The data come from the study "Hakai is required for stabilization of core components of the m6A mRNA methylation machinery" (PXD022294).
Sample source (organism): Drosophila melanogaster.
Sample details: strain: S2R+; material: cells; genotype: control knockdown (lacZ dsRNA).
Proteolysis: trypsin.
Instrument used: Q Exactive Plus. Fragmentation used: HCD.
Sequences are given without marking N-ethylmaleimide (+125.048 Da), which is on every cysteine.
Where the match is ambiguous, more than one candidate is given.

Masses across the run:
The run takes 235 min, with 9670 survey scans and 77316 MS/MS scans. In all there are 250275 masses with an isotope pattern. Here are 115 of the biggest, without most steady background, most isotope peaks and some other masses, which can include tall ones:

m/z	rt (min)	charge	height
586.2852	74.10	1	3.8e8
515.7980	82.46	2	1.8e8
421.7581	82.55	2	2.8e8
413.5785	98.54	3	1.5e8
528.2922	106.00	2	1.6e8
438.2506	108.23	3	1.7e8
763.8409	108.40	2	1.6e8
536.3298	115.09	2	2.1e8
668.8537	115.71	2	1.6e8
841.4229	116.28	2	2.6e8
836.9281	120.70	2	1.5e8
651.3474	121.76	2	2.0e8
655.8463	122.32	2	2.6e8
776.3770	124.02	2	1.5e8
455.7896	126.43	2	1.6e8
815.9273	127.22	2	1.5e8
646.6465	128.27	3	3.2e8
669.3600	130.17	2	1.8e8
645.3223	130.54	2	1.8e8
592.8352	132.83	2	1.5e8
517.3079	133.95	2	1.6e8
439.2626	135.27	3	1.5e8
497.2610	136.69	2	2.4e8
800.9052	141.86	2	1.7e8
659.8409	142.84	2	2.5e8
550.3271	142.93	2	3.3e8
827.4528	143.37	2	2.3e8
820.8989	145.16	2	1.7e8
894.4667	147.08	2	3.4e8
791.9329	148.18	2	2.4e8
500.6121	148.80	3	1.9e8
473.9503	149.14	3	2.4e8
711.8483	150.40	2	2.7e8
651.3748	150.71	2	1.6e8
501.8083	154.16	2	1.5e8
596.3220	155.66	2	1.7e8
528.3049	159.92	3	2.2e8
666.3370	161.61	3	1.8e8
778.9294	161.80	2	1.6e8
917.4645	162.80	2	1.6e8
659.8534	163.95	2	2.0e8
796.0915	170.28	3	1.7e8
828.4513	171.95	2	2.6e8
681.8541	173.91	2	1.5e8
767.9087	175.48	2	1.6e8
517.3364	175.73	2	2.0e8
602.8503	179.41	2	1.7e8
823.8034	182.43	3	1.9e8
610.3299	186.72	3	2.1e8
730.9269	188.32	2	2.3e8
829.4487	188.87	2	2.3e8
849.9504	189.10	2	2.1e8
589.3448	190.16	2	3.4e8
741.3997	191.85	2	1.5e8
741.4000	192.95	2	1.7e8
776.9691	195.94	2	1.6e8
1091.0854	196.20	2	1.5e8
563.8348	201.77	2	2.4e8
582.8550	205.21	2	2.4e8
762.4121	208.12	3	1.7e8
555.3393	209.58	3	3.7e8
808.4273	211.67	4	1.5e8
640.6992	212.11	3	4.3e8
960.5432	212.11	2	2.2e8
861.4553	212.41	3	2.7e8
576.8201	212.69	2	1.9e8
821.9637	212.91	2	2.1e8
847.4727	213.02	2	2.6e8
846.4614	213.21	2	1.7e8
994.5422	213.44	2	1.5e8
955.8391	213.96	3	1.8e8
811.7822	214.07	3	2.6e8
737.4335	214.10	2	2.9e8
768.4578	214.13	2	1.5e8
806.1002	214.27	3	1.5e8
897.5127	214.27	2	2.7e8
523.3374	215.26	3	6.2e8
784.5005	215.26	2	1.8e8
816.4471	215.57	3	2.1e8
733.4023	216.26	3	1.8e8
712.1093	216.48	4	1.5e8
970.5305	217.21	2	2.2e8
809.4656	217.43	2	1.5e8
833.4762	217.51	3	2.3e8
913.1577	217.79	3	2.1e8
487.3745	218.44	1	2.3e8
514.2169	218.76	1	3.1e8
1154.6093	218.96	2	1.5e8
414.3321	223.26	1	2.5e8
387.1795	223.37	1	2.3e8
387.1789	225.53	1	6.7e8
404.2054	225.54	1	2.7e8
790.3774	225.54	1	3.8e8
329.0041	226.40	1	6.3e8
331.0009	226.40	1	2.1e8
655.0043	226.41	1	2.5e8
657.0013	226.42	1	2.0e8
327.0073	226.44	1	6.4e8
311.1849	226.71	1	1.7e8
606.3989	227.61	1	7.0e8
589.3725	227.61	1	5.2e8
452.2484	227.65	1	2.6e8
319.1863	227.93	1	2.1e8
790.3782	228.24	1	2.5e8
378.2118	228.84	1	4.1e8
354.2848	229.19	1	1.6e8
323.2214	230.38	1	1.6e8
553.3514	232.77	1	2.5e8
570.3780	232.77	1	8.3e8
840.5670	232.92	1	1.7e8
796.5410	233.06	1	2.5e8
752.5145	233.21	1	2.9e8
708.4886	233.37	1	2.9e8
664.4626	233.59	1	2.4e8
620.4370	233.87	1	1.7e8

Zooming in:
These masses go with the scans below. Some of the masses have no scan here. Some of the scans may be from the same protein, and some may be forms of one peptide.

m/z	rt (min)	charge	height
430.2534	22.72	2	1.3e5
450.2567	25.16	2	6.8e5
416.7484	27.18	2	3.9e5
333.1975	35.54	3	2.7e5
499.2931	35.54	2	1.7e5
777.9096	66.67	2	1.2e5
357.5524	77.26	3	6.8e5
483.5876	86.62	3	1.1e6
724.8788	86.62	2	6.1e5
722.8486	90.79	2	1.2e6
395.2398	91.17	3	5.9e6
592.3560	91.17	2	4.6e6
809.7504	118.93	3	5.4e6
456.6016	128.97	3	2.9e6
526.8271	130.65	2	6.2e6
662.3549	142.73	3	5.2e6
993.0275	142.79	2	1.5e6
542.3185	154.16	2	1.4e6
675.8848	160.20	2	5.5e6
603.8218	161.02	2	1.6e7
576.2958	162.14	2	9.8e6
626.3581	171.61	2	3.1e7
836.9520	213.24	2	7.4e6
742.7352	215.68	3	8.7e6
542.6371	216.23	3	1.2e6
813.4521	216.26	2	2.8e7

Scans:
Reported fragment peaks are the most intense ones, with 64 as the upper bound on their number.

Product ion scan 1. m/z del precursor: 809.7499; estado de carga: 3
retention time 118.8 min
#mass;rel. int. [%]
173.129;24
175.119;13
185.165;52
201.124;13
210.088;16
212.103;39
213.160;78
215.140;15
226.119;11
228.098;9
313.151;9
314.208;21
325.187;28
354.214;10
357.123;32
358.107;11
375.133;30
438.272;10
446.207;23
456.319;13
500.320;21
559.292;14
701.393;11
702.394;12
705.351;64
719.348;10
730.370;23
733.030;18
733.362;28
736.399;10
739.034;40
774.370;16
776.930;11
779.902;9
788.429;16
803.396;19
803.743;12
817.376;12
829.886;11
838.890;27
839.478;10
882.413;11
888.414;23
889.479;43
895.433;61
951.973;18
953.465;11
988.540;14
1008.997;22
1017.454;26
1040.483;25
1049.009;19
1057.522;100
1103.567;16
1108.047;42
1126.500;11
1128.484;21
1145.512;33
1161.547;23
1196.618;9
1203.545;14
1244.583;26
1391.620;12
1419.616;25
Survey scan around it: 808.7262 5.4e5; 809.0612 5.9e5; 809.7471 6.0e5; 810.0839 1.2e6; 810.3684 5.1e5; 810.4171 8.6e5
Possible sequences:
* VLTPNILENDNTDVTSSNPQKK	very strong
Source protein: DNA replication ATP-dependent helicase/nuclease (Dna2, Q8IRL9)
Fragment assignments: y19 2+ = 1057.52; b2 = 213.16; y19 3+ = 705.35; y16 2+ = 895.43; a2 = 185.17; y8 = 889.48; y20 2+ = 1108.05; y20 3+ = 739.03; int. PN = 212.10; int. PNI = 325.19; y15 2+ = 838.89; y18 2+ = 1009.00; b3 = 314.21; y4 = 500.32; y19-NH3 2+ = 1049.01; y17 2+ = 951.97; y7 = 788.43; y14 2+ = 774.37; y10 = 1103.57; int. LT = 215.14; y9 = 988.54; prec-H2O 3+ = 803.74; int. PQ = 226.12; y6 = 701.39; y15-H2O 2+ = 829.89; int. PQK = 354.21; int. PNIL = 438.27; int. TPN = 313.15
Looks chimeric with: TVSEYSAYWEQTR [z=2] - y1 = 175.12; b2 = 201.12; y5 = 719.35; y6 = 882.41; y8 = 1040.48; y9 = 1203.55; y11 = 1419.62

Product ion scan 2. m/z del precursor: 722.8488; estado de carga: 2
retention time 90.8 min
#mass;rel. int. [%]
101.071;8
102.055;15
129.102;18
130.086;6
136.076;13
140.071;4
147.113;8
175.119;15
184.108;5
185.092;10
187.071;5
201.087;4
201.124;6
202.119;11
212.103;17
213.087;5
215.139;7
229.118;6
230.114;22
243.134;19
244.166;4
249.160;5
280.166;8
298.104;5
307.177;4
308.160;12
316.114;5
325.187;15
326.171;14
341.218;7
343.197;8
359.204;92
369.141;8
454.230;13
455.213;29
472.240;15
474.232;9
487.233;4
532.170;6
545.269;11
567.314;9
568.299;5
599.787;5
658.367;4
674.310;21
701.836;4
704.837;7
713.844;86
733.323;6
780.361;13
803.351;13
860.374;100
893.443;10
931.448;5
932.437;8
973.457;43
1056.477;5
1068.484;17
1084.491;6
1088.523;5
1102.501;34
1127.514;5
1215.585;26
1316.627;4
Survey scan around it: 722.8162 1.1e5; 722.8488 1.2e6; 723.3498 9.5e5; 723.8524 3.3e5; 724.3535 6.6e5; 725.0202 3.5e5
Possible sequences:
* QTLELGEEADPSR	very strong
Source protein: DNA replication ATP-dependent helicase/nuclease (Dna2, Q8IRL9)
Fragment assignments: y8 = 860.37; y3 = 359.20; prec-H2O 2+ = 713.84; y9 = 973.46; y10 = 1102.50; b4-NH3 = 455.21; y11 = 1215.59; b2 = 230.11; y6 = 674.31; int. LE = 243.13; b10-H2O = 1068.48; b2-H2O = 212.10; y1 = 175.12; imm(E) = 102.06; b3-H2O = 325.19; b4 = 472.24; b3-NH3 = 326.17; b4-H2O = 454.23; y7 = 803.35; y5 = 545.27; a2 = 202.12; int. PS = 185.09; y4 = 474.23; b5-H2O = 567.31; b3 = 343.20; a1 = 101.07; int. TL = 215.14; y10-H2O = 1084.49; int. GEE-H2O = 298.10; y11-NH3 2+ = 599.79; int. GEE = 316.11; b5-NH3 = 568.30; b2-NH3 = 213.09; int. GE = 187.07; y12 = 1316.63; y9 2+ = 487.23; int. EA = 201.09

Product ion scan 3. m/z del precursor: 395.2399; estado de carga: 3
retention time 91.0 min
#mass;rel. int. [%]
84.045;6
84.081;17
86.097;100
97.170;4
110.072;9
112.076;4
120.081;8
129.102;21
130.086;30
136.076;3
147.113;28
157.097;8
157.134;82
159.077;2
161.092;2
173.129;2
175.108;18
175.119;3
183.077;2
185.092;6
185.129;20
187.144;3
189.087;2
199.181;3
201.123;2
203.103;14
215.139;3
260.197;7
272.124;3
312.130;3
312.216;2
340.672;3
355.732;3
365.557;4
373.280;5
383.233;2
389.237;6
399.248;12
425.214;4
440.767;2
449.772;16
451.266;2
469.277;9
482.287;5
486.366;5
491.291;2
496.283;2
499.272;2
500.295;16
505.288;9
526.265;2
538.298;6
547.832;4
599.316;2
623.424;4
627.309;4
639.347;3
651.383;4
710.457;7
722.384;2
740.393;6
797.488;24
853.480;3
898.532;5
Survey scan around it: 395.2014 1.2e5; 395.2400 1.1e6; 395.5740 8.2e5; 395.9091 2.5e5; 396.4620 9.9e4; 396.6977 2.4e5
Possible sequences:
* ALTTSSHLLIK	very strong
Source protein: DNA replication ATP-dependent helicase/nuclease (Dna2, Q8IRL9)
Fragment assignments: imm(L/I) = 86.10; a2 = 157.13; y1-NH3 = 130.09; y1 = 147.11; y7 = 797.49; y1-H2O = 129.10; b2 = 185.13; int. TT-CO = 175.11; imm(K-NH3) = 84.08; y8 2+ = 449.77; y9 2+ = 500.30; int. TT = 203.10; y7 2+ = 399.25; imm(H) = 110.07; y2 = 260.20; y6 = 710.46; int. TT-H2O = 185.09; prec-H2O 3+ = 389.24; y8 = 898.53; y3 = 373.28; y4 = 486.37; int. SSHL = 425.21; y5 = 623.42; y10-H2O 2+ = 547.83; y3 2+ = 187.14; int. LT = 215.14; int. SSH = 312.13; b7-H2O 2+ = 340.67; y6 2+ = 355.73; y9-H2O 2+ = 491.29; int. TS = 189.09; y8-H2O 2+ = 440.77; y5 2+ = 312.22; int. TS-CO = 161.09; int. SHLL = 451.27

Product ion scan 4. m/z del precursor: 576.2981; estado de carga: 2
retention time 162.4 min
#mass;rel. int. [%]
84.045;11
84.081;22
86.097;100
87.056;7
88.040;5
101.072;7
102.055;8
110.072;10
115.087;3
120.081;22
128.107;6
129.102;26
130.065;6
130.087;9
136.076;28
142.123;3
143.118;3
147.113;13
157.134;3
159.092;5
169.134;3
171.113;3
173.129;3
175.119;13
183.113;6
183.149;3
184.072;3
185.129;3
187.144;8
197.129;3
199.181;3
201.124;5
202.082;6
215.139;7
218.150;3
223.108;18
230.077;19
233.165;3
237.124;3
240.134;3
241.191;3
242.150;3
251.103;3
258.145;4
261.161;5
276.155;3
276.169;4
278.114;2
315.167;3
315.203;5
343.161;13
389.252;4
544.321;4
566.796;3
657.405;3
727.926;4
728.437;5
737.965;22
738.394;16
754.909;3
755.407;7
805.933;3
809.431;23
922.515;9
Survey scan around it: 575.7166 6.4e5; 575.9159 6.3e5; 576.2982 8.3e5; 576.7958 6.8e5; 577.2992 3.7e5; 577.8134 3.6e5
Possible sequences:
* NDLAYWLTR	very strong
Source protein: DNA replication ATP-dependent helicase/nuclease (Dna2, Q8IRL9)
Fragment assignments: imm(L/I) = 86.10; imm(Y) = 136.08; y6 = 809.43; b2 = 230.08; y5 = 738.39; y1 = 175.12; b3 = 343.16; y7 = 922.52; int. LT-CO = 187.14; int. LT = 215.14; a1 = 87.06; a2 = 202.08; imm(D) = 88.04; imm(W) = 159.09; y3 = 389.25; y2 = 276.17; int. LT-H2O = 197.13; a3 = 315.17; int. LA-CO = 157.13; int. LA = 185.13

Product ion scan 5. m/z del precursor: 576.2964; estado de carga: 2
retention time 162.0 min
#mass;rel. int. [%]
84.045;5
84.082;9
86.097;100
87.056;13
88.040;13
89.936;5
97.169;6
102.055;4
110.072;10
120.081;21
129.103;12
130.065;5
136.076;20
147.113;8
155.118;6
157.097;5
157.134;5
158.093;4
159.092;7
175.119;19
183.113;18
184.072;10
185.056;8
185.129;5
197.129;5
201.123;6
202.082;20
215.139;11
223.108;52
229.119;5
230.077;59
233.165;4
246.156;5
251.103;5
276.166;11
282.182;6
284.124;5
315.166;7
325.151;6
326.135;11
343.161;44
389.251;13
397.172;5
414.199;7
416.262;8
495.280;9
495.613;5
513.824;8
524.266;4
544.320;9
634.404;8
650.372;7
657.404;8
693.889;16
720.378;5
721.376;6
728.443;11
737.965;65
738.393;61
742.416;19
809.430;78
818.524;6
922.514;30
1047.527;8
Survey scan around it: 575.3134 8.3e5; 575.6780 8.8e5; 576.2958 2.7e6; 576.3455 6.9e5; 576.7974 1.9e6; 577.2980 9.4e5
Same precursor as scan 4 and at about the same time. The peaks in common include that scan's b2, b3, y1, y2, y3, y5, y6 and y7.
Possible sequences:
* NDLAYWLTR	very strong
Source protein: DNA replication ATP-dependent helicase/nuclease (Dna2, Q8IRL9)
Fragment assignments: imm(L/I) = 86.10; y6 = 809.43; y5 = 738.39; b2 = 230.08; b3 = 343.16; y7 = 922.51; a2 = 202.08; imm(Y) = 136.08; y1 = 175.12; y3 = 389.25; a1 = 87.06; imm(D) = 88.04; int. LT = 215.14; y2 = 276.17; b3-NH3 = 326.14; a3 = 315.17; imm(W) = 159.09; b4 = 414.20; b3-H2O = 325.15; int. DL-CO = 201.12; int. LA-CO = 157.13; y5-H2O = 720.38; b4-NH3 = 397.17; int. LA = 185.13; int. DL = 229.12; int. LT-H2O = 197.13; y1-NH3 = 158.09

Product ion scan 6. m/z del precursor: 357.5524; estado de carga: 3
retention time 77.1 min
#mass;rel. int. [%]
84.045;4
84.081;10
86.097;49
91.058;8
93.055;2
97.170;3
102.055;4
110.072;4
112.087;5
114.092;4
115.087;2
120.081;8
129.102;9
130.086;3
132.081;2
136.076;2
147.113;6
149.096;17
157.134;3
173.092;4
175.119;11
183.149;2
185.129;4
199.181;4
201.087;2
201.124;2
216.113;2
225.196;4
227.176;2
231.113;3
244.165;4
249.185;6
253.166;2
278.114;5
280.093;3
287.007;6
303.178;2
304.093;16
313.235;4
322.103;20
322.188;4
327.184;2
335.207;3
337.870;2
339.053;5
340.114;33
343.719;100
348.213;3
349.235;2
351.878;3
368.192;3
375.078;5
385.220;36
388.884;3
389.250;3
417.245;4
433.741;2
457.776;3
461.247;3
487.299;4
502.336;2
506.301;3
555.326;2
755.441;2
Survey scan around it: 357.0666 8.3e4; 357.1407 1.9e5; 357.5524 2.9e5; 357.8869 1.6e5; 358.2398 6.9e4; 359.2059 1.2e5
Possible sequences:
* RLDLRLER	very weak
Source protein: DNA replication ATP-dependent helicase/nuclease (Dna2, Q8IRL9), if the peptide is right
Fragment assignments: y5 2+ = 343.72; imm(L/I) = 86.10; b3 = 385.22; y1 = 175.12; imm(R-NH3) = 112.09; imm(E-H2O) = 84.05; imm(E) = 102.06; y3 = 417.25; prec-NH3 3+ = 351.88; b3-NH3 = 368.19; y7 2+ = 457.78; y5-NH3 2+ = 335.21; b2-NH3 = 253.17

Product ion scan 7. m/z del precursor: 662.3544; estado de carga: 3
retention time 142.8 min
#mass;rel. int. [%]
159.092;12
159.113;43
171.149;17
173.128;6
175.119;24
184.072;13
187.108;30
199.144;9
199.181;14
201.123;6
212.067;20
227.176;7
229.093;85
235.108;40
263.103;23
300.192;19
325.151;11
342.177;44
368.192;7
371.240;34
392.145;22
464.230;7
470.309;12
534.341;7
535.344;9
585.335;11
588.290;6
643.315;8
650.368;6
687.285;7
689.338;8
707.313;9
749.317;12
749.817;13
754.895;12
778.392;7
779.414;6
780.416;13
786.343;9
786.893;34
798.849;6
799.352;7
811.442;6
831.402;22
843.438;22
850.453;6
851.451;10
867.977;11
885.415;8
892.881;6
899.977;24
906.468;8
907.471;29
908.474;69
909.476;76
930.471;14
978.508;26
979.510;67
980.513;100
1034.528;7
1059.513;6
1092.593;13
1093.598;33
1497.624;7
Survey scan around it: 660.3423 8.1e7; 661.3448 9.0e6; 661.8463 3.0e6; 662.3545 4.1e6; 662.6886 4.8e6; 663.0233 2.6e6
Possible sequences:
* SVLITAQTHSAVDNLIM[Oxidation]R	strong
Source protein: DNA replication ATP-dependent helicase/nuclease (Dna2, Q8IRL9)
Fragment assignments: a2 = 159.11; y3-CH4SO = 371.24; y14 2+ = 786.89; b2 = 187.11; y1 = 175.12; y16 2+ = 899.98; y15 2+ = 843.44; b3 = 300.19; y8-NH3 = 930.47; y14-CH4SO 2+ = 754.90; y16-CH4SO 2+ = 867.98; y9 = 1034.53; y15-CH4SO 2+ = 811.44

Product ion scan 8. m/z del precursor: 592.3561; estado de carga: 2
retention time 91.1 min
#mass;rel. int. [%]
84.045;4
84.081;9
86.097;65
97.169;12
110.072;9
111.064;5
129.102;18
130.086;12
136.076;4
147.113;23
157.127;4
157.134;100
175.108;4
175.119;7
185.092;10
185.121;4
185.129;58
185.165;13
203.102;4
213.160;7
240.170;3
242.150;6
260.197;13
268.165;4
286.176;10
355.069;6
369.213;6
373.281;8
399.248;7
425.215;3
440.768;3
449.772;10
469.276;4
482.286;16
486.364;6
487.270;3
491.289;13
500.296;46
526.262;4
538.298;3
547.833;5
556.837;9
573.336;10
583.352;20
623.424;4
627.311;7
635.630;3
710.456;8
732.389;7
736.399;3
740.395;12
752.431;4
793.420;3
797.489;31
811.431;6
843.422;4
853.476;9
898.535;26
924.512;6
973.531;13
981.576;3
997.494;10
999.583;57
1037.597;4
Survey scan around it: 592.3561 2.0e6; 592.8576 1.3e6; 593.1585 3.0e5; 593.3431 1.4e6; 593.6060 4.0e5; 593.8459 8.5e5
The same neutral mass as scan 3, at another charge and at about the same time. The peaks in common include scan 3's y4, y5, y6, y7, y7 2+, y8, y8 2+ and y9 2+.
Possible sequences:
* ALTTSSHLLIK	very strong
Source protein: DNA replication ATP-dependent helicase/nuclease (Dna2, Q8IRL9)
Fragment assignments: a2 = 157.13; imm(L/I) = 86.10; b2 = 185.13; y9 = 999.58; y9 2+ = 500.30; y7 = 797.49; y8 = 898.54; y1 = 147.11; prec-H2O 2+ = 583.35; y1-H2O = 129.10; y2 = 260.20; y9-H2O 2+ = 491.29; y1-NH3 = 130.09; int. TT-H2O = 185.09; b3 = 286.18; y8 2+ = 449.77; y10 2+ = 556.84; imm(K-NH3) = 84.08; imm(H) = 110.07; y6 = 710.46; y3 = 373.28; y7 2+ = 399.25; b9 = 924.51; b4-H2O = 369.21; b8 = 811.43; y4 = 486.36; y10-H2O 2+ = 547.83; b3-H2O = 268.17; int. TT = 203.10; b10 = 1037.60; y5 = 623.42; int. TT-CO = 175.11; int. SSHL = 425.22; y8-H2O 2+ = 440.77; b8-H2O = 793.42; y9-H2O = 981.58

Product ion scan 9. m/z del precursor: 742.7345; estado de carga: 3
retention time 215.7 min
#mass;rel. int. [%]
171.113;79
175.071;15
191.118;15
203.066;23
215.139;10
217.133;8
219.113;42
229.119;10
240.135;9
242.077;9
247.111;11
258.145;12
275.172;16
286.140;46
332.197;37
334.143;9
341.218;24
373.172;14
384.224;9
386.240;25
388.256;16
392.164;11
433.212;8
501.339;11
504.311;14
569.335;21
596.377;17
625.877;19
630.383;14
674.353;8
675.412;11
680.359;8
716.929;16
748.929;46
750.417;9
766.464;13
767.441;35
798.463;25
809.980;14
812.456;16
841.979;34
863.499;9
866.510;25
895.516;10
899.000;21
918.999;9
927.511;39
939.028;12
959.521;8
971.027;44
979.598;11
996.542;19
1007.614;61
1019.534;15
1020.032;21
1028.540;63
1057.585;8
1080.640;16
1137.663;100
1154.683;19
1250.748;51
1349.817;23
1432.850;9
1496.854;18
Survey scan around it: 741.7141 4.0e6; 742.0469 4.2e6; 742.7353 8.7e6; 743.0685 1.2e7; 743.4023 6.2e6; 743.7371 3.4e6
Possible sequences:
* GLDSGNSVM[Oxidation]VIGTLVHELLQK	very strong
Source protein: DNA replication ATP-dependent helicase/nuclease (Dna2, Q8IRL9)
Fragment assignments: y10 = 1137.66; b2 = 171.11; y19 2+ = 1028.54; y11 = 1250.75; b3 = 286.14; y13 2+ = 748.93; y18 2+ = 971.03; y17 2+ = 927.51; y6 = 767.44; y15 2+ = 841.98; y14 2+ = 798.46; y7 = 866.51; int. DS = 203.07; y12 = 1349.82; y16 2+ = 899.00; y19-NH3 2+ = 1020.03; y10 2+ = 569.34; y11 2+ = 625.88; y19-CH4SO 2+ = 996.54; y13 = 1496.85; y13-CH4SO 2+ = 716.93; y2 = 275.17; y9 = 1080.64; y3 = 388.26; y19-H2O 2+ = 1019.53; int. DS-CO = 175.07; y15-CH4SO 2+ = 809.98; b4 = 373.17; y5 = 630.38; y14-CH4SO 2+ = 766.46; y18-CH4SO 2+ = 939.03; a3 = 258.15; y8 = 979.60; int. VM[Oxidation] = 247.11; y4 = 501.34; y12 2+ = 675.41; int. LD = 229.12; int. TL = 215.14; y17-CH4SO 2+ = 895.52; y17-NH3 2+ = 919.00; int. SVM[Oxidation] = 334.14; y6-NH3 = 750.42; y13-CH4SO = 1432.85; y6 2+ = 384.22; int. SVM[Oxidation]V = 433.21

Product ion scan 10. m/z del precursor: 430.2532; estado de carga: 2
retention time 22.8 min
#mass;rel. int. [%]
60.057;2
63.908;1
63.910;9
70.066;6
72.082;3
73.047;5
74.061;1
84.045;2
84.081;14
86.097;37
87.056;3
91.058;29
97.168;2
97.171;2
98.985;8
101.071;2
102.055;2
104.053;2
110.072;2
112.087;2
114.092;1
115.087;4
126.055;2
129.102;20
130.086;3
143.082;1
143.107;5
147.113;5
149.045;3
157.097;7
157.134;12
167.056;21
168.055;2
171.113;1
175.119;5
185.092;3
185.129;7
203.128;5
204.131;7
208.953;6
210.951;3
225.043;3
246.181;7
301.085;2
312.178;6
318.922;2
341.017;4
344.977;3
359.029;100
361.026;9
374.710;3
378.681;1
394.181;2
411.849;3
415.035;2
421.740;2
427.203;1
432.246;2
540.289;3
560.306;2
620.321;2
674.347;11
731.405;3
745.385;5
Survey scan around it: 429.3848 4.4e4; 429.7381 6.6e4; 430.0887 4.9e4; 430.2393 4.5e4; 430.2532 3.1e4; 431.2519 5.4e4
Possible sequences: no reliable match

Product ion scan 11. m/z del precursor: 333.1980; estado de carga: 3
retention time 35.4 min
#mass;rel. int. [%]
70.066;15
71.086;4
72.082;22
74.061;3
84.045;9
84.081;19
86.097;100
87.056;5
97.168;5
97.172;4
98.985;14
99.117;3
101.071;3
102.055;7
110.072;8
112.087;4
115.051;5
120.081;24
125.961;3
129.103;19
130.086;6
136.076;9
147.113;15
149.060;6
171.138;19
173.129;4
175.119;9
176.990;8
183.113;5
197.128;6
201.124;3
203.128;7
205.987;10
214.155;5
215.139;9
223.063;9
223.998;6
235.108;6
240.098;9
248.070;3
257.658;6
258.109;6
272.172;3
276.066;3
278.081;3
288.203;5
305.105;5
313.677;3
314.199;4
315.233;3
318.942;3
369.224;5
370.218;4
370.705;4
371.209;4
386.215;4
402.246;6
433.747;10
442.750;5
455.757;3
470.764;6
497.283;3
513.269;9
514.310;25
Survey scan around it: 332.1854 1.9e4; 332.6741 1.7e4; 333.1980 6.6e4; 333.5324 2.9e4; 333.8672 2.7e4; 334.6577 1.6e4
Possible sequences:
* LEQLPNRK	strong
Source protein: DNA replication ATP-dependent helicase/nuclease (Dna2, Q8IRL9)
Fragment assignments: imm(L/I) = 86.10; y4 = 514.31; y1-H2O = 129.10; imm(K-NH3) = 84.08; y1 = 147.11; imm(P) = 70.07; y7-H2O 2+ = 433.75; a2 = 215.14; imm(E-H2O) = 84.05; imm(E) = 102.06; y1-NH3 = 130.09; y4 2+ = 257.66; imm(N) = 87.06; y7 2+ = 442.75; y5 2+ = 314.20; imm(R-NH3) = 112.09; y1 2+ = 74.06; imm(Q) = 101.07; y4-NH3 = 497.28

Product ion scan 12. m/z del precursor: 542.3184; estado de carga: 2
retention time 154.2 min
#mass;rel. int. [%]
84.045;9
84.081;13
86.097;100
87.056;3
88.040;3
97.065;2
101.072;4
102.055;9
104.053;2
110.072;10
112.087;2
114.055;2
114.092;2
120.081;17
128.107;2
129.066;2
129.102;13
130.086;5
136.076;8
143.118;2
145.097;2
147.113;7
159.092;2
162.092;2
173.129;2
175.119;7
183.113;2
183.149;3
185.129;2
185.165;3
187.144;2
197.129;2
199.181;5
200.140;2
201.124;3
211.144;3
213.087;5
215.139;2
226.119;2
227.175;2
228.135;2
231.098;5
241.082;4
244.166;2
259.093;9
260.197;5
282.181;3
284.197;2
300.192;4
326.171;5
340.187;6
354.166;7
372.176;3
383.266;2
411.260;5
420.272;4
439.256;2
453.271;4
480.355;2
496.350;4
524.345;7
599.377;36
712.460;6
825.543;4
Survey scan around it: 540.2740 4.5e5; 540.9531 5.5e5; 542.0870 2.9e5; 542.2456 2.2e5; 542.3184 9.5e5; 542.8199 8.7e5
Possible sequences:
* EEIIPLELK	very strong
Source protein: DNA replication ATP-dependent helicase/nuclease (Dna2, Q8IRL9)
Fragment assignments: imm(L/I) = 86.10; y5 = 599.38; y1-H2O = 129.10; imm(K-NH3) = 84.08; b2 = 259.09; a1 = 102.06; imm(E-H2O) = 84.05; y1 = 147.11; b3-H2O = 354.17; y6 = 712.46; int. PLE = 340.19; int. II-CO = 199.18; a2 = 231.10; y2 = 260.20; y1-NH3 = 130.09; b2-H2O = 241.08; int. EIIP = 453.27; y7 = 825.54; y5 2+ = 300.19; b3 = 372.18; int. IP-CO = 183.15; int. IP = 211.14; int. II = 227.18

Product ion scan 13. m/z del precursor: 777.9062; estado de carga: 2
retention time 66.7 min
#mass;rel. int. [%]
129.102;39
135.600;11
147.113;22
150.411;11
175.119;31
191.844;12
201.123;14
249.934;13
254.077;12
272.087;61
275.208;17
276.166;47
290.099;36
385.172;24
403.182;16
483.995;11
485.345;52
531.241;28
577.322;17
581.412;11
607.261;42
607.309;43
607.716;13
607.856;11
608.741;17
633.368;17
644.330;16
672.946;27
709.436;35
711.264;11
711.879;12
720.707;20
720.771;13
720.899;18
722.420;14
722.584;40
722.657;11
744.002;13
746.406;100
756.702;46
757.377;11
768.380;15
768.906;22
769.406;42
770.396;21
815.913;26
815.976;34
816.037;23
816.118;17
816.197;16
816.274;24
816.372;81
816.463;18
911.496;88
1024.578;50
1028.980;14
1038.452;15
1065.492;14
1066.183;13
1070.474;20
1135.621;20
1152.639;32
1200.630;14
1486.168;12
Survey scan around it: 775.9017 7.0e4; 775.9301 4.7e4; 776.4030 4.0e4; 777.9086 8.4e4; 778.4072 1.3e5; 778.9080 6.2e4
Possible sequences:
* DSSLQLSDSHPLKK	very strong
Source protein: DNA replication ATP-dependent helicase/nuclease (Dna2, Q8IRL9)
Fragment assignments: y8 = 911.50; b3-H2O = 272.09; y4 = 485.35; y9 = 1024.58; y1-H2O = 129.10; b3 = 290.10; y6 = 709.44; y10 = 1152.64; b5 = 531.24; b4-H2O = 385.17; y1 = 147.11; prec-H2O 2+ = 768.91; b10 = 1070.47; y10-NH3 = 1135.62; y11 2+ = 633.37; y2 = 275.21; b4 = 403.18; b6 = 644.33; y13-NH3 2+ = 711.88

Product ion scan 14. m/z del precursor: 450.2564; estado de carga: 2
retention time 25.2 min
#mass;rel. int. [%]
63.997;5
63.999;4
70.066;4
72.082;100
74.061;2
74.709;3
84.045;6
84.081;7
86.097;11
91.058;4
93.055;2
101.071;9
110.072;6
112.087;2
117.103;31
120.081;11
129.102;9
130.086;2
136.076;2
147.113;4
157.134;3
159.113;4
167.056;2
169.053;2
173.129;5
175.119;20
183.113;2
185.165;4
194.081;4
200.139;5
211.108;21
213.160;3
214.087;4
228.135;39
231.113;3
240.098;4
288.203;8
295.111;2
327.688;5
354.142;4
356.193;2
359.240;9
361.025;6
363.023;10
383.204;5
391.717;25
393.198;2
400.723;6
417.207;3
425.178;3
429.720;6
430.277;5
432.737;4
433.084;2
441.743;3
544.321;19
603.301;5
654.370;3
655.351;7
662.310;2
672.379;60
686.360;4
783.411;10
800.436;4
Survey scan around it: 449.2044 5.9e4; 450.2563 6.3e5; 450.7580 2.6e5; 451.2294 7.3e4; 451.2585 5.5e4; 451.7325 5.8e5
Possible sequences:
* VQQNAALR	very strong
Source protein: DNA replication ATP-dependent helicase/nuclease (Dna2, Q8IRL9)
Fragment assignments: imm(V) = 72.08; y6 = 672.38; b2 = 228.14; b2-NH3 = 211.11; y1 = 175.12; y5 = 544.32; imm(L/I) = 86.10; y7-NH3 = 783.41; imm(Q) = 101.07; y3 = 359.24; y2 = 288.20; y6-NH3 = 655.35; y7 2+ = 400.72; imm(Q-NH3) = 84.05; y4 = 430.28; a2 = 200.14; y7 = 800.44; prec-NH3 2+ = 441.74; imm(R-NH3) = 112.09; b3 = 356.19

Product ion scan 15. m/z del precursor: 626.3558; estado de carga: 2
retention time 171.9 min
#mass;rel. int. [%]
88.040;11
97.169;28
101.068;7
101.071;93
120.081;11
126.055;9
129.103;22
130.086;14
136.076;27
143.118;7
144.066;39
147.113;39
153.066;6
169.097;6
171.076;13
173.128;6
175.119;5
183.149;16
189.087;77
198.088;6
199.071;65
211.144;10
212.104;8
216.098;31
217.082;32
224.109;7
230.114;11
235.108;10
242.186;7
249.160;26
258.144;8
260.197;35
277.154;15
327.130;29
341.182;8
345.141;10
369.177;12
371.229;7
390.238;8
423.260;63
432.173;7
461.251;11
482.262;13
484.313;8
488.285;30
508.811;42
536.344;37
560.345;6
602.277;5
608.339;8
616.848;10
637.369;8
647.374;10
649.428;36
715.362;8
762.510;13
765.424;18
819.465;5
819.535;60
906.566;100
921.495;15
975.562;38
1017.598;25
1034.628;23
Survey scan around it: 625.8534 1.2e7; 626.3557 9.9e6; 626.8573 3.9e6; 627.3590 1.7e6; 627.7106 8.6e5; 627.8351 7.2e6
Possible sequences:
* DTQSGLLLYLK selected as M+1	very strong
Source protein: DNA replication ATP-dependent helicase/nuclease (Dna2, Q8IRL9)
Fragment assignments: y8 = 906.57; imm(Q) = 101.07; a2 = 189.09; b2-H2O = 199.07; y3 = 423.26; y7 = 819.54; y9-H2O 2+ = 508.81; y1 = 147.11; y4 = 536.34; y5 = 649.43; y2 = 260.20; b2 = 217.08; int. QS = 216.10; b3-H2O = 327.13; imm(Y) = 136.08; int. LY-CO = 249.16; y9-NH3 = 1017.60; y9 = 1034.63; y1-H2O = 129.10; int. LY = 277.15; y1-NH3 = 130.09; y6 = 762.51; int. TQ = 230.11; a1 = 88.04; prec-H2O 2+ = 616.85; b3 = 345.14; int. SGL = 258.14; int. LLY = 390.24; b7 = 715.36; int. TQ-H2O = 212.10; int. SGLL = 371.23; b4 = 432.17; y2-H2O = 242.19; int. QS-H2O = 198.09; b6 = 602.28

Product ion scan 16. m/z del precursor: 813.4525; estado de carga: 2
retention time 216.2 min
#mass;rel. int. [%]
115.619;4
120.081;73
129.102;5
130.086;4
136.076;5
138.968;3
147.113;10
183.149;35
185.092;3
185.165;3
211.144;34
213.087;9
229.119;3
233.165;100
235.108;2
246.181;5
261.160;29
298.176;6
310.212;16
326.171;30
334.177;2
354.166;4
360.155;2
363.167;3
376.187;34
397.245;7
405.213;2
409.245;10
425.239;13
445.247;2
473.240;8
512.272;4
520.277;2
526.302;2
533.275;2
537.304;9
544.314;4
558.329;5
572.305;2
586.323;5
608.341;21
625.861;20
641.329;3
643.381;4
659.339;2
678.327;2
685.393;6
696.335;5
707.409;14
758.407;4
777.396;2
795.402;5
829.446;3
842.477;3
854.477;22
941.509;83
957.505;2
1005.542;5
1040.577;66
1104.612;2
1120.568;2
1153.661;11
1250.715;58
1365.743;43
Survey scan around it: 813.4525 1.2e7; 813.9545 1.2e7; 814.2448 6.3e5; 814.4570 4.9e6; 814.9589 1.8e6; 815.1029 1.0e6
Possible sequences:
* FIDPIVSFVAQYVK	very strong
Source protein: DNA replication ATP-dependent helicase/nuclease (Dna2, Q8IRL9)
Fragment assignments: a2 = 233.17; y8 = 941.51; imm(F) = 120.08; y9 = 1040.58; y11 = 1250.72; y12 = 1365.74; int. PI-CO = 183.15; b3 = 376.19; int. PI = 211.14; int. IDP = 326.17; b2 = 261.16; y7 = 854.48; y5 = 608.34; y11 2+ = 625.86; int. PIV = 310.21; y6 = 707.41; int. DPIV = 425.24; y10 = 1153.66; y1 = 147.11; y3 = 409.25; int. DP = 213.09; y4 = 537.30; b4 = 473.24; int. PIVS = 397.25; b6 = 685.39; b5 = 586.32; a5 = 558.33; y1-H2O = 129.10; y2 = 246.18; imm(Y) = 136.08; int. PIVSF = 544.31; int. PIVSFV = 643.38; y1-NH3 = 130.09; int. DP-CO = 185.09; int. ID = 229.12; int. AQY = 363.17; int. SFVA = 405.21; int. VSF = 334.18; y4-NH3 = 520.28; a4 = 445.25; int. SF = 235.11

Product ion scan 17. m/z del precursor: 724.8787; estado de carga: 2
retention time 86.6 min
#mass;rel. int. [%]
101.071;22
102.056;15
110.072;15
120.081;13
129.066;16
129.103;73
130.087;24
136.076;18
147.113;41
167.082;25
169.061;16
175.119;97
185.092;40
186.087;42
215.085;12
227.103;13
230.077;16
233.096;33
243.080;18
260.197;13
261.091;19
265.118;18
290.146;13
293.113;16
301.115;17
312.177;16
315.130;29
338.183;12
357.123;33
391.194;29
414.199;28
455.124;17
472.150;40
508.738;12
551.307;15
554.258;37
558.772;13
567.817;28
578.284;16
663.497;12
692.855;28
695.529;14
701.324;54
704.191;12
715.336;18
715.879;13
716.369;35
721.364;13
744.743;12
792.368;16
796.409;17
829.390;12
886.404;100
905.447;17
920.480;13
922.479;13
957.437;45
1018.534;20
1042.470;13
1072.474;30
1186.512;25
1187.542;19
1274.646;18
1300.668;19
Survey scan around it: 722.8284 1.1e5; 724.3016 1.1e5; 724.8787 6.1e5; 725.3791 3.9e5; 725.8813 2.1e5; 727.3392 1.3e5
Possible sequences:
* GQEVILEEGRYR	very strong
Source protein: DNA replication ATP-dependent helicase/nuclease (Dna2, Q8IRL9)
Fragment assignments: y1 = 175.12; b2 = 186.09; prec-NH3 2+ = 716.37; b3 = 315.13; b4 = 414.20; y9 2+ = 567.82; imm(Q) = 101.07; y8-NH3 = 1018.53; b11 = 1274.65; imm(Y) = 136.08; y7-NH3 = 905.45; y6-NH3 = 792.37; b2-NH3 = 169.06; y4 = 551.31; imm(E) = 102.06; prec-H2O 2+ = 715.88; y7 = 922.48; y2 = 338.18

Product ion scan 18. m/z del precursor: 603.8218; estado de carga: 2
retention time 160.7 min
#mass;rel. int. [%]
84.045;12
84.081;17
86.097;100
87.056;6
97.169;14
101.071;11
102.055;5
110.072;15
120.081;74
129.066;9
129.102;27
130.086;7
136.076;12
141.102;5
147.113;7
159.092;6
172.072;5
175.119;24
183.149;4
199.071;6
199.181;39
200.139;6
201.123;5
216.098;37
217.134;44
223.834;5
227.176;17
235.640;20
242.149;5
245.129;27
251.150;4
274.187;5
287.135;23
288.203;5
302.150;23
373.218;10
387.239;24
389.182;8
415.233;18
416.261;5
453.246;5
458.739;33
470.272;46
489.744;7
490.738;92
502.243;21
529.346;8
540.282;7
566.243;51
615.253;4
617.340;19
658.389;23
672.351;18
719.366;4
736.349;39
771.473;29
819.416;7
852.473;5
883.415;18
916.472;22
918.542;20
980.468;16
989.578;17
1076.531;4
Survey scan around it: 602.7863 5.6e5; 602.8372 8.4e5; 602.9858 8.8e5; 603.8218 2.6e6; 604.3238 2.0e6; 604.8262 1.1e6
Possible sequences:
* LLPFGLPM[Oxidation]M[Oxidation]R	very strong
Source protein: DNA replication ATP-dependent helicase/nuclease (Dna2, Q8IRL9)
Fragment assignments: imm(L/I) = 86.10; y8 2+ = 490.74; imm(F) = 120.08; y4 = 566.24; a2 = 199.18; y6 = 736.35; y8-CH4SO 2+ = 458.74; y1 = 175.12; int. PFG = 302.15; y8-CH4SO = 916.47; y4-CH4SO = 502.24; y6-CH4SO = 672.35; int. LPFG = 415.23; y7 = 883.42; b2 = 227.18; y8 = 980.47; y7-CH4SO = 819.42; y9-NH3 = 1076.53

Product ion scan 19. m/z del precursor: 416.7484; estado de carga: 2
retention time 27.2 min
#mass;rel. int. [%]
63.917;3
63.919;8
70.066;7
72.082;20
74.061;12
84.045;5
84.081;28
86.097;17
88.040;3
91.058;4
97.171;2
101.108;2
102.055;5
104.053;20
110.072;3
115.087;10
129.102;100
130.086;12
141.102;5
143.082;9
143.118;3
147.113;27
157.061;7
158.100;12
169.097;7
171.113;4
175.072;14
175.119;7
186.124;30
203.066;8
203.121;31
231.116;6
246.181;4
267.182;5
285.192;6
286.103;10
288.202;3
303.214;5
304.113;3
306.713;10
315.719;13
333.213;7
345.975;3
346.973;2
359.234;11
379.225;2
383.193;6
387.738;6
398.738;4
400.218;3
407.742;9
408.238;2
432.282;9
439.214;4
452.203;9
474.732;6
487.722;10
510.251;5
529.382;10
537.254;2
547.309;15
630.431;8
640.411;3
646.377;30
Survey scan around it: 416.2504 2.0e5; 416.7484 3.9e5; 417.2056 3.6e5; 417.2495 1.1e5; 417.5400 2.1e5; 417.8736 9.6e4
Possible sequences:
* GKVDVSVK selected as M+1	strong
Source protein: DNA replication ATP-dependent helicase/nuclease (Dna2, Q8IRL9)
Fragment assignments: y1-H2O = 129.10; b2 = 186.12; y6 = 646.38; imm(K-NH3) = 84.08; y1 = 147.11; imm(V) = 72.08; y5 = 547.31; y1-NH3 = 130.09; y4 = 432.28; y3 = 333.21; b2-NH3 = 169.10; y7 2+ = 387.74; b4-NH3 = 383.19; b3 = 285.19; b3-H2O = 267.18; y2 = 246.18; imm(D) = 88.04; b4 = 400.22; imm(K) = 101.11; y7-NH3 2+ = 379.23

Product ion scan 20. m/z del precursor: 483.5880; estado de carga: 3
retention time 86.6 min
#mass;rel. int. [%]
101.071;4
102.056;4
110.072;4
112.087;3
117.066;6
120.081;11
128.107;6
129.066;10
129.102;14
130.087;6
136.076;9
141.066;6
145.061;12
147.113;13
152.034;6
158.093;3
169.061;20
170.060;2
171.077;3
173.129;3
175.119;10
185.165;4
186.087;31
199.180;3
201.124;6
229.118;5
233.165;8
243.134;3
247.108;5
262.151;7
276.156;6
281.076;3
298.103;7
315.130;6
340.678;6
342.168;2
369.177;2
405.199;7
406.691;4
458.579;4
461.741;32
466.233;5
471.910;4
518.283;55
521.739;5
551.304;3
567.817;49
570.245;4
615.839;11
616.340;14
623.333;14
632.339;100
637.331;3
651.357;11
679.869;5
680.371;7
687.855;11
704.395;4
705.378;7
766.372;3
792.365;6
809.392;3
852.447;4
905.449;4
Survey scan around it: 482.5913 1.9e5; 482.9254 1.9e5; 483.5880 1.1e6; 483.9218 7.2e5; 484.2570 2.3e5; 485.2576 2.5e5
Same neutral mass as scan 17, in a different charge state and at about the same time. The peaks in common include that scan's b2, b3, y1, y4 and y9 2+.
Possible sequences:
* GQEVILEEGRYR	very strong
Source protein: DNA replication ATP-dependent helicase/nuclease (Dna2, Q8IRL9)
Fragment assignments: y10 2+ = 632.34; y8 2+ = 518.28; y9 2+ = 567.82; y7 2+ = 461.74; b2 = 186.09; b2-NH3 = 169.06; y11-NH3 2+ = 687.86; y1 = 175.12; imm(Y) = 136.08; b3-NH3 = 298.10; y6 2+ = 405.20; y5 2+ = 340.68; b3 = 315.13; int. EV-CO = 201.12; y6-NH3 = 792.37; y4 2+ = 276.16; int. EV = 229.12; imm(E) = 102.06; imm(Q) = 101.07; y7-NH3 = 905.45; y6 = 809.39; a2 = 158.09; imm(R-NH3) = 112.09; y4 = 551.30; int. LE = 243.13

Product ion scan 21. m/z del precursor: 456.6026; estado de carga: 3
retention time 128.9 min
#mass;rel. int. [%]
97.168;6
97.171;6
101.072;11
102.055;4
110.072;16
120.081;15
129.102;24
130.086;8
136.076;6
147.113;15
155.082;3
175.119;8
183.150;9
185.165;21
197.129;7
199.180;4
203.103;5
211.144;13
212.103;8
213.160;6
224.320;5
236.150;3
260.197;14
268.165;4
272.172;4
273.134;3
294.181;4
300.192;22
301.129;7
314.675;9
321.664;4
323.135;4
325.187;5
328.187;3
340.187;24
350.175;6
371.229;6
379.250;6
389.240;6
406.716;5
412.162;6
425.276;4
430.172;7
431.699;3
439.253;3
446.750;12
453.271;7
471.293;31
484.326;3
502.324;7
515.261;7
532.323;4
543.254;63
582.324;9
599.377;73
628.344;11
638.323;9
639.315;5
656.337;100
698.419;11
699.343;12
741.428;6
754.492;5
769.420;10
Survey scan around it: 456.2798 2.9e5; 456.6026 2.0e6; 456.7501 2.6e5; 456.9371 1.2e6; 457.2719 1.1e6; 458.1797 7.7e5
Compared with scan 12, this peptide measures about 284.16 Da heavier. Recurring here: that scan's y1, y2, y5 and y5 2+. Moved by the same mass: scan 12's b2 to 543.25 (b4 here), b3 to 656.34 (b5 here).
Possible sequences:
* QREEIIPLELK	very strong
Source protein: DNA replication ATP-dependent helicase/nuclease (Dna2, Q8IRL9)
Fragment assignments: b5 = 656.34; y5 = 599.38; b4 = 543.25; y1-H2O = 129.10; int. PLE = 340.19; y5 2+ = 300.19; y1 = 147.11; y2 = 260.20; int. IP = 211.14; a1 = 101.07; a5 = 628.34; b6 = 769.42; b5-H2O = 638.32; int. IP-CO = 183.15; y1-NH3 = 130.09; y4 = 502.32; int. EIIP = 453.27; a4 = 515.26; y3-H2O = 371.23; y3 = 389.24; a6 = 741.43; b5-NH3 = 639.32; imm(E) = 102.06

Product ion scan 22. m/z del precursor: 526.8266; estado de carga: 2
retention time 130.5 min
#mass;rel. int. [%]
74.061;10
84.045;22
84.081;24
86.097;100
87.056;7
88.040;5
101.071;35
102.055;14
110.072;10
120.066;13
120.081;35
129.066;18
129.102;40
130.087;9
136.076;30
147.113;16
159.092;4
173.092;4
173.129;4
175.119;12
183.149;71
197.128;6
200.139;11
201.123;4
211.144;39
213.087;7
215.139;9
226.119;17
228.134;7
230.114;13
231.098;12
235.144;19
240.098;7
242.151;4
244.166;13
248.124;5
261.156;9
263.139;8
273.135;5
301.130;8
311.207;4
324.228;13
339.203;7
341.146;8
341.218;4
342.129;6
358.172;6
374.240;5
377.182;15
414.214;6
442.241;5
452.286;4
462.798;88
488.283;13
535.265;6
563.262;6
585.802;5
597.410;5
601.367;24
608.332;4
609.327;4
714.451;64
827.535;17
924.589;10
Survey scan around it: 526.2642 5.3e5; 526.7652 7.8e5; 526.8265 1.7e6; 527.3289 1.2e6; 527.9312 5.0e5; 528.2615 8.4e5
Possible sequences:
* GAPILLNLNK	very strong
Source protein: DNA replication ATP-dependent helicase/nuclease (Dna2, Q8IRL9)
Fragment assignments: imm(L/I) = 86.10; y8 2+ = 462.80; int. PI-CO = 183.15; y6 = 714.45; y1-H2O = 129.10; int. PI = 211.14; a2 = 101.07; imm(K-NH3) = 84.08; y5 = 601.37; b2 = 129.07; y7 = 827.54; b3 = 226.12; y1 = 147.11; y4 = 488.28; int. PIL = 324.23; int. LN-CO = 200.14; y8 = 924.59; y1-NH3 = 130.09; y2 = 261.16; int. LN = 228.13; imm(N) = 87.06; b4 = 339.20; y3 = 374.24; int. LLN = 341.22; a4 = 311.21; b5 = 452.29

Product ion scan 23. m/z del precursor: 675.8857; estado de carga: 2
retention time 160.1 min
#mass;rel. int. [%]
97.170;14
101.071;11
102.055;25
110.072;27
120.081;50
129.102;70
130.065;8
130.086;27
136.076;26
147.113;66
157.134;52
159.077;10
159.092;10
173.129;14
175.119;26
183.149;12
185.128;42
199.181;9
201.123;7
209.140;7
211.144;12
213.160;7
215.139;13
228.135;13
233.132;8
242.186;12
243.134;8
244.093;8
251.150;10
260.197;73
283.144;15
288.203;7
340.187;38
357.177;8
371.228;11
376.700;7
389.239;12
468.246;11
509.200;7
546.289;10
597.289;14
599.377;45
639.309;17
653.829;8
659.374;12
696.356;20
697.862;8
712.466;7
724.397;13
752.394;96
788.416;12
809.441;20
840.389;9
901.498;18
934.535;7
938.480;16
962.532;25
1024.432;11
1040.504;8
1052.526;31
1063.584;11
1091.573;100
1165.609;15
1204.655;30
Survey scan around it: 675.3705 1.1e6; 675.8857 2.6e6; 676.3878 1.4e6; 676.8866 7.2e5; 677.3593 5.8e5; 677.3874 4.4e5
Against scan 21, the neutral mass is about 17.03 Da lighter. Recurring here: scan 21's y1, y2, y3 and y5. Shifted by that mass: scan 21's b5 to 639.31, b6 to 752.39.
Possible sequences:
* [Gln->pyro-Glu]-QREEIIPLELK	very strong
Source protein: DNA replication ATP-dependent helicase/nuclease (Dna2, Q8IRL9)
Fragment assignments: b9 = 1091.57; b6 = 752.39; y2 = 260.20; y1-H2O = 129.10; y1 = 147.11; y5 = 599.38; int. PLE = 340.19; b10 = 1204.66; y1-NH3 = 130.09; b8 = 962.53; imm(E) = 102.06; b5 = 639.31; a6 = 724.40; y2-H2O = 242.19; y3 = 389.24; imm(Q) = 101.07; y3-H2O = 371.23; a9 = 1063.58; b9 2+ = 546.29; a8 = 934.54; b6 2+ = 376.70; y6 = 712.47; b4-NH3 = 509.20

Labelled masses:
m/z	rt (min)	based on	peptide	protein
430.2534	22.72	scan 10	unknown	-
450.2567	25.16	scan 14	VQQNAALR	Dna2
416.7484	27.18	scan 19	GKVDVSVK selected as M+1	Dna2
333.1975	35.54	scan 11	LEQLPNRK	Dna2
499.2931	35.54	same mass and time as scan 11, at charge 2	LEQLPNRK	Dna2
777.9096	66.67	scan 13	DSSLQLSDSHPLKK	Dna2
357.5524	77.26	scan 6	RLDLRLER (only a guess)	Dna2, if the peptide is right
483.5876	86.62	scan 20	GQEVILEEGRYR	Dna2
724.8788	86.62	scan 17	GQEVILEEGRYR	Dna2
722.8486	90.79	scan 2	QTLELGEEADPSR	Dna2
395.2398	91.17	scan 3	ALTTSSHLLIK	Dna2
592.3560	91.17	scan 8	ALTTSSHLLIK	Dna2
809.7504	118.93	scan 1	VLTPNILENDNTDVTSSNPQKK	Dna2
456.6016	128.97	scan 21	QREEIIPLELK	Dna2
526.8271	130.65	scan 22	GAPILLNLNK	Dna2
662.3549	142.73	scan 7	SVLITAQTHSAVDNLIM[Oxidation]R	Dna2
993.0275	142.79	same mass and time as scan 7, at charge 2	SVLITAQTHSAVDNLIM[Oxidation]R	Dna2
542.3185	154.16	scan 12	EEIIPLELK	Dna2
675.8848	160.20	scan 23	[Gln->pyro-Glu]-QREEIIPLELK	Dna2
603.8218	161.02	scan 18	LLPFGLPM[Oxidation]M[Oxidation]R	Dna2
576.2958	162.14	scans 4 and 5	NDLAYWLTR	Dna2
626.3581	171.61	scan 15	DTQSGLLLYLK selected as M+1	Dna2
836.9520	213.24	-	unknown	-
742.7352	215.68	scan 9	GLDSGNSVM[Oxidation]VIGTLVHELLQK	Dna2
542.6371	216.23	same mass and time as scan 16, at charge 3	FIDPIVSFVAQYVK	Dna2
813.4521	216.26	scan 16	FIDPIVSFVAQYVK	Dna2

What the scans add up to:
- Scans 1, 2, 3, 4, 5, 7, 8, 9, 11, 12, 13, 14, 15, 16, 17, 18, 19, 20, 21, 22 and 23: 17 peptides of DNA replication ATP-dependent helicase/nuclease (Dna2, Q8IRL9). These scans cover residues 6-27, 79-86, 175-195, 241-254, 289-296, 302-312, 339-349, 371-379, 422-435, 498-522, 630-658 and 682-709 of its 1100 residues. Scan 6 may belong here too.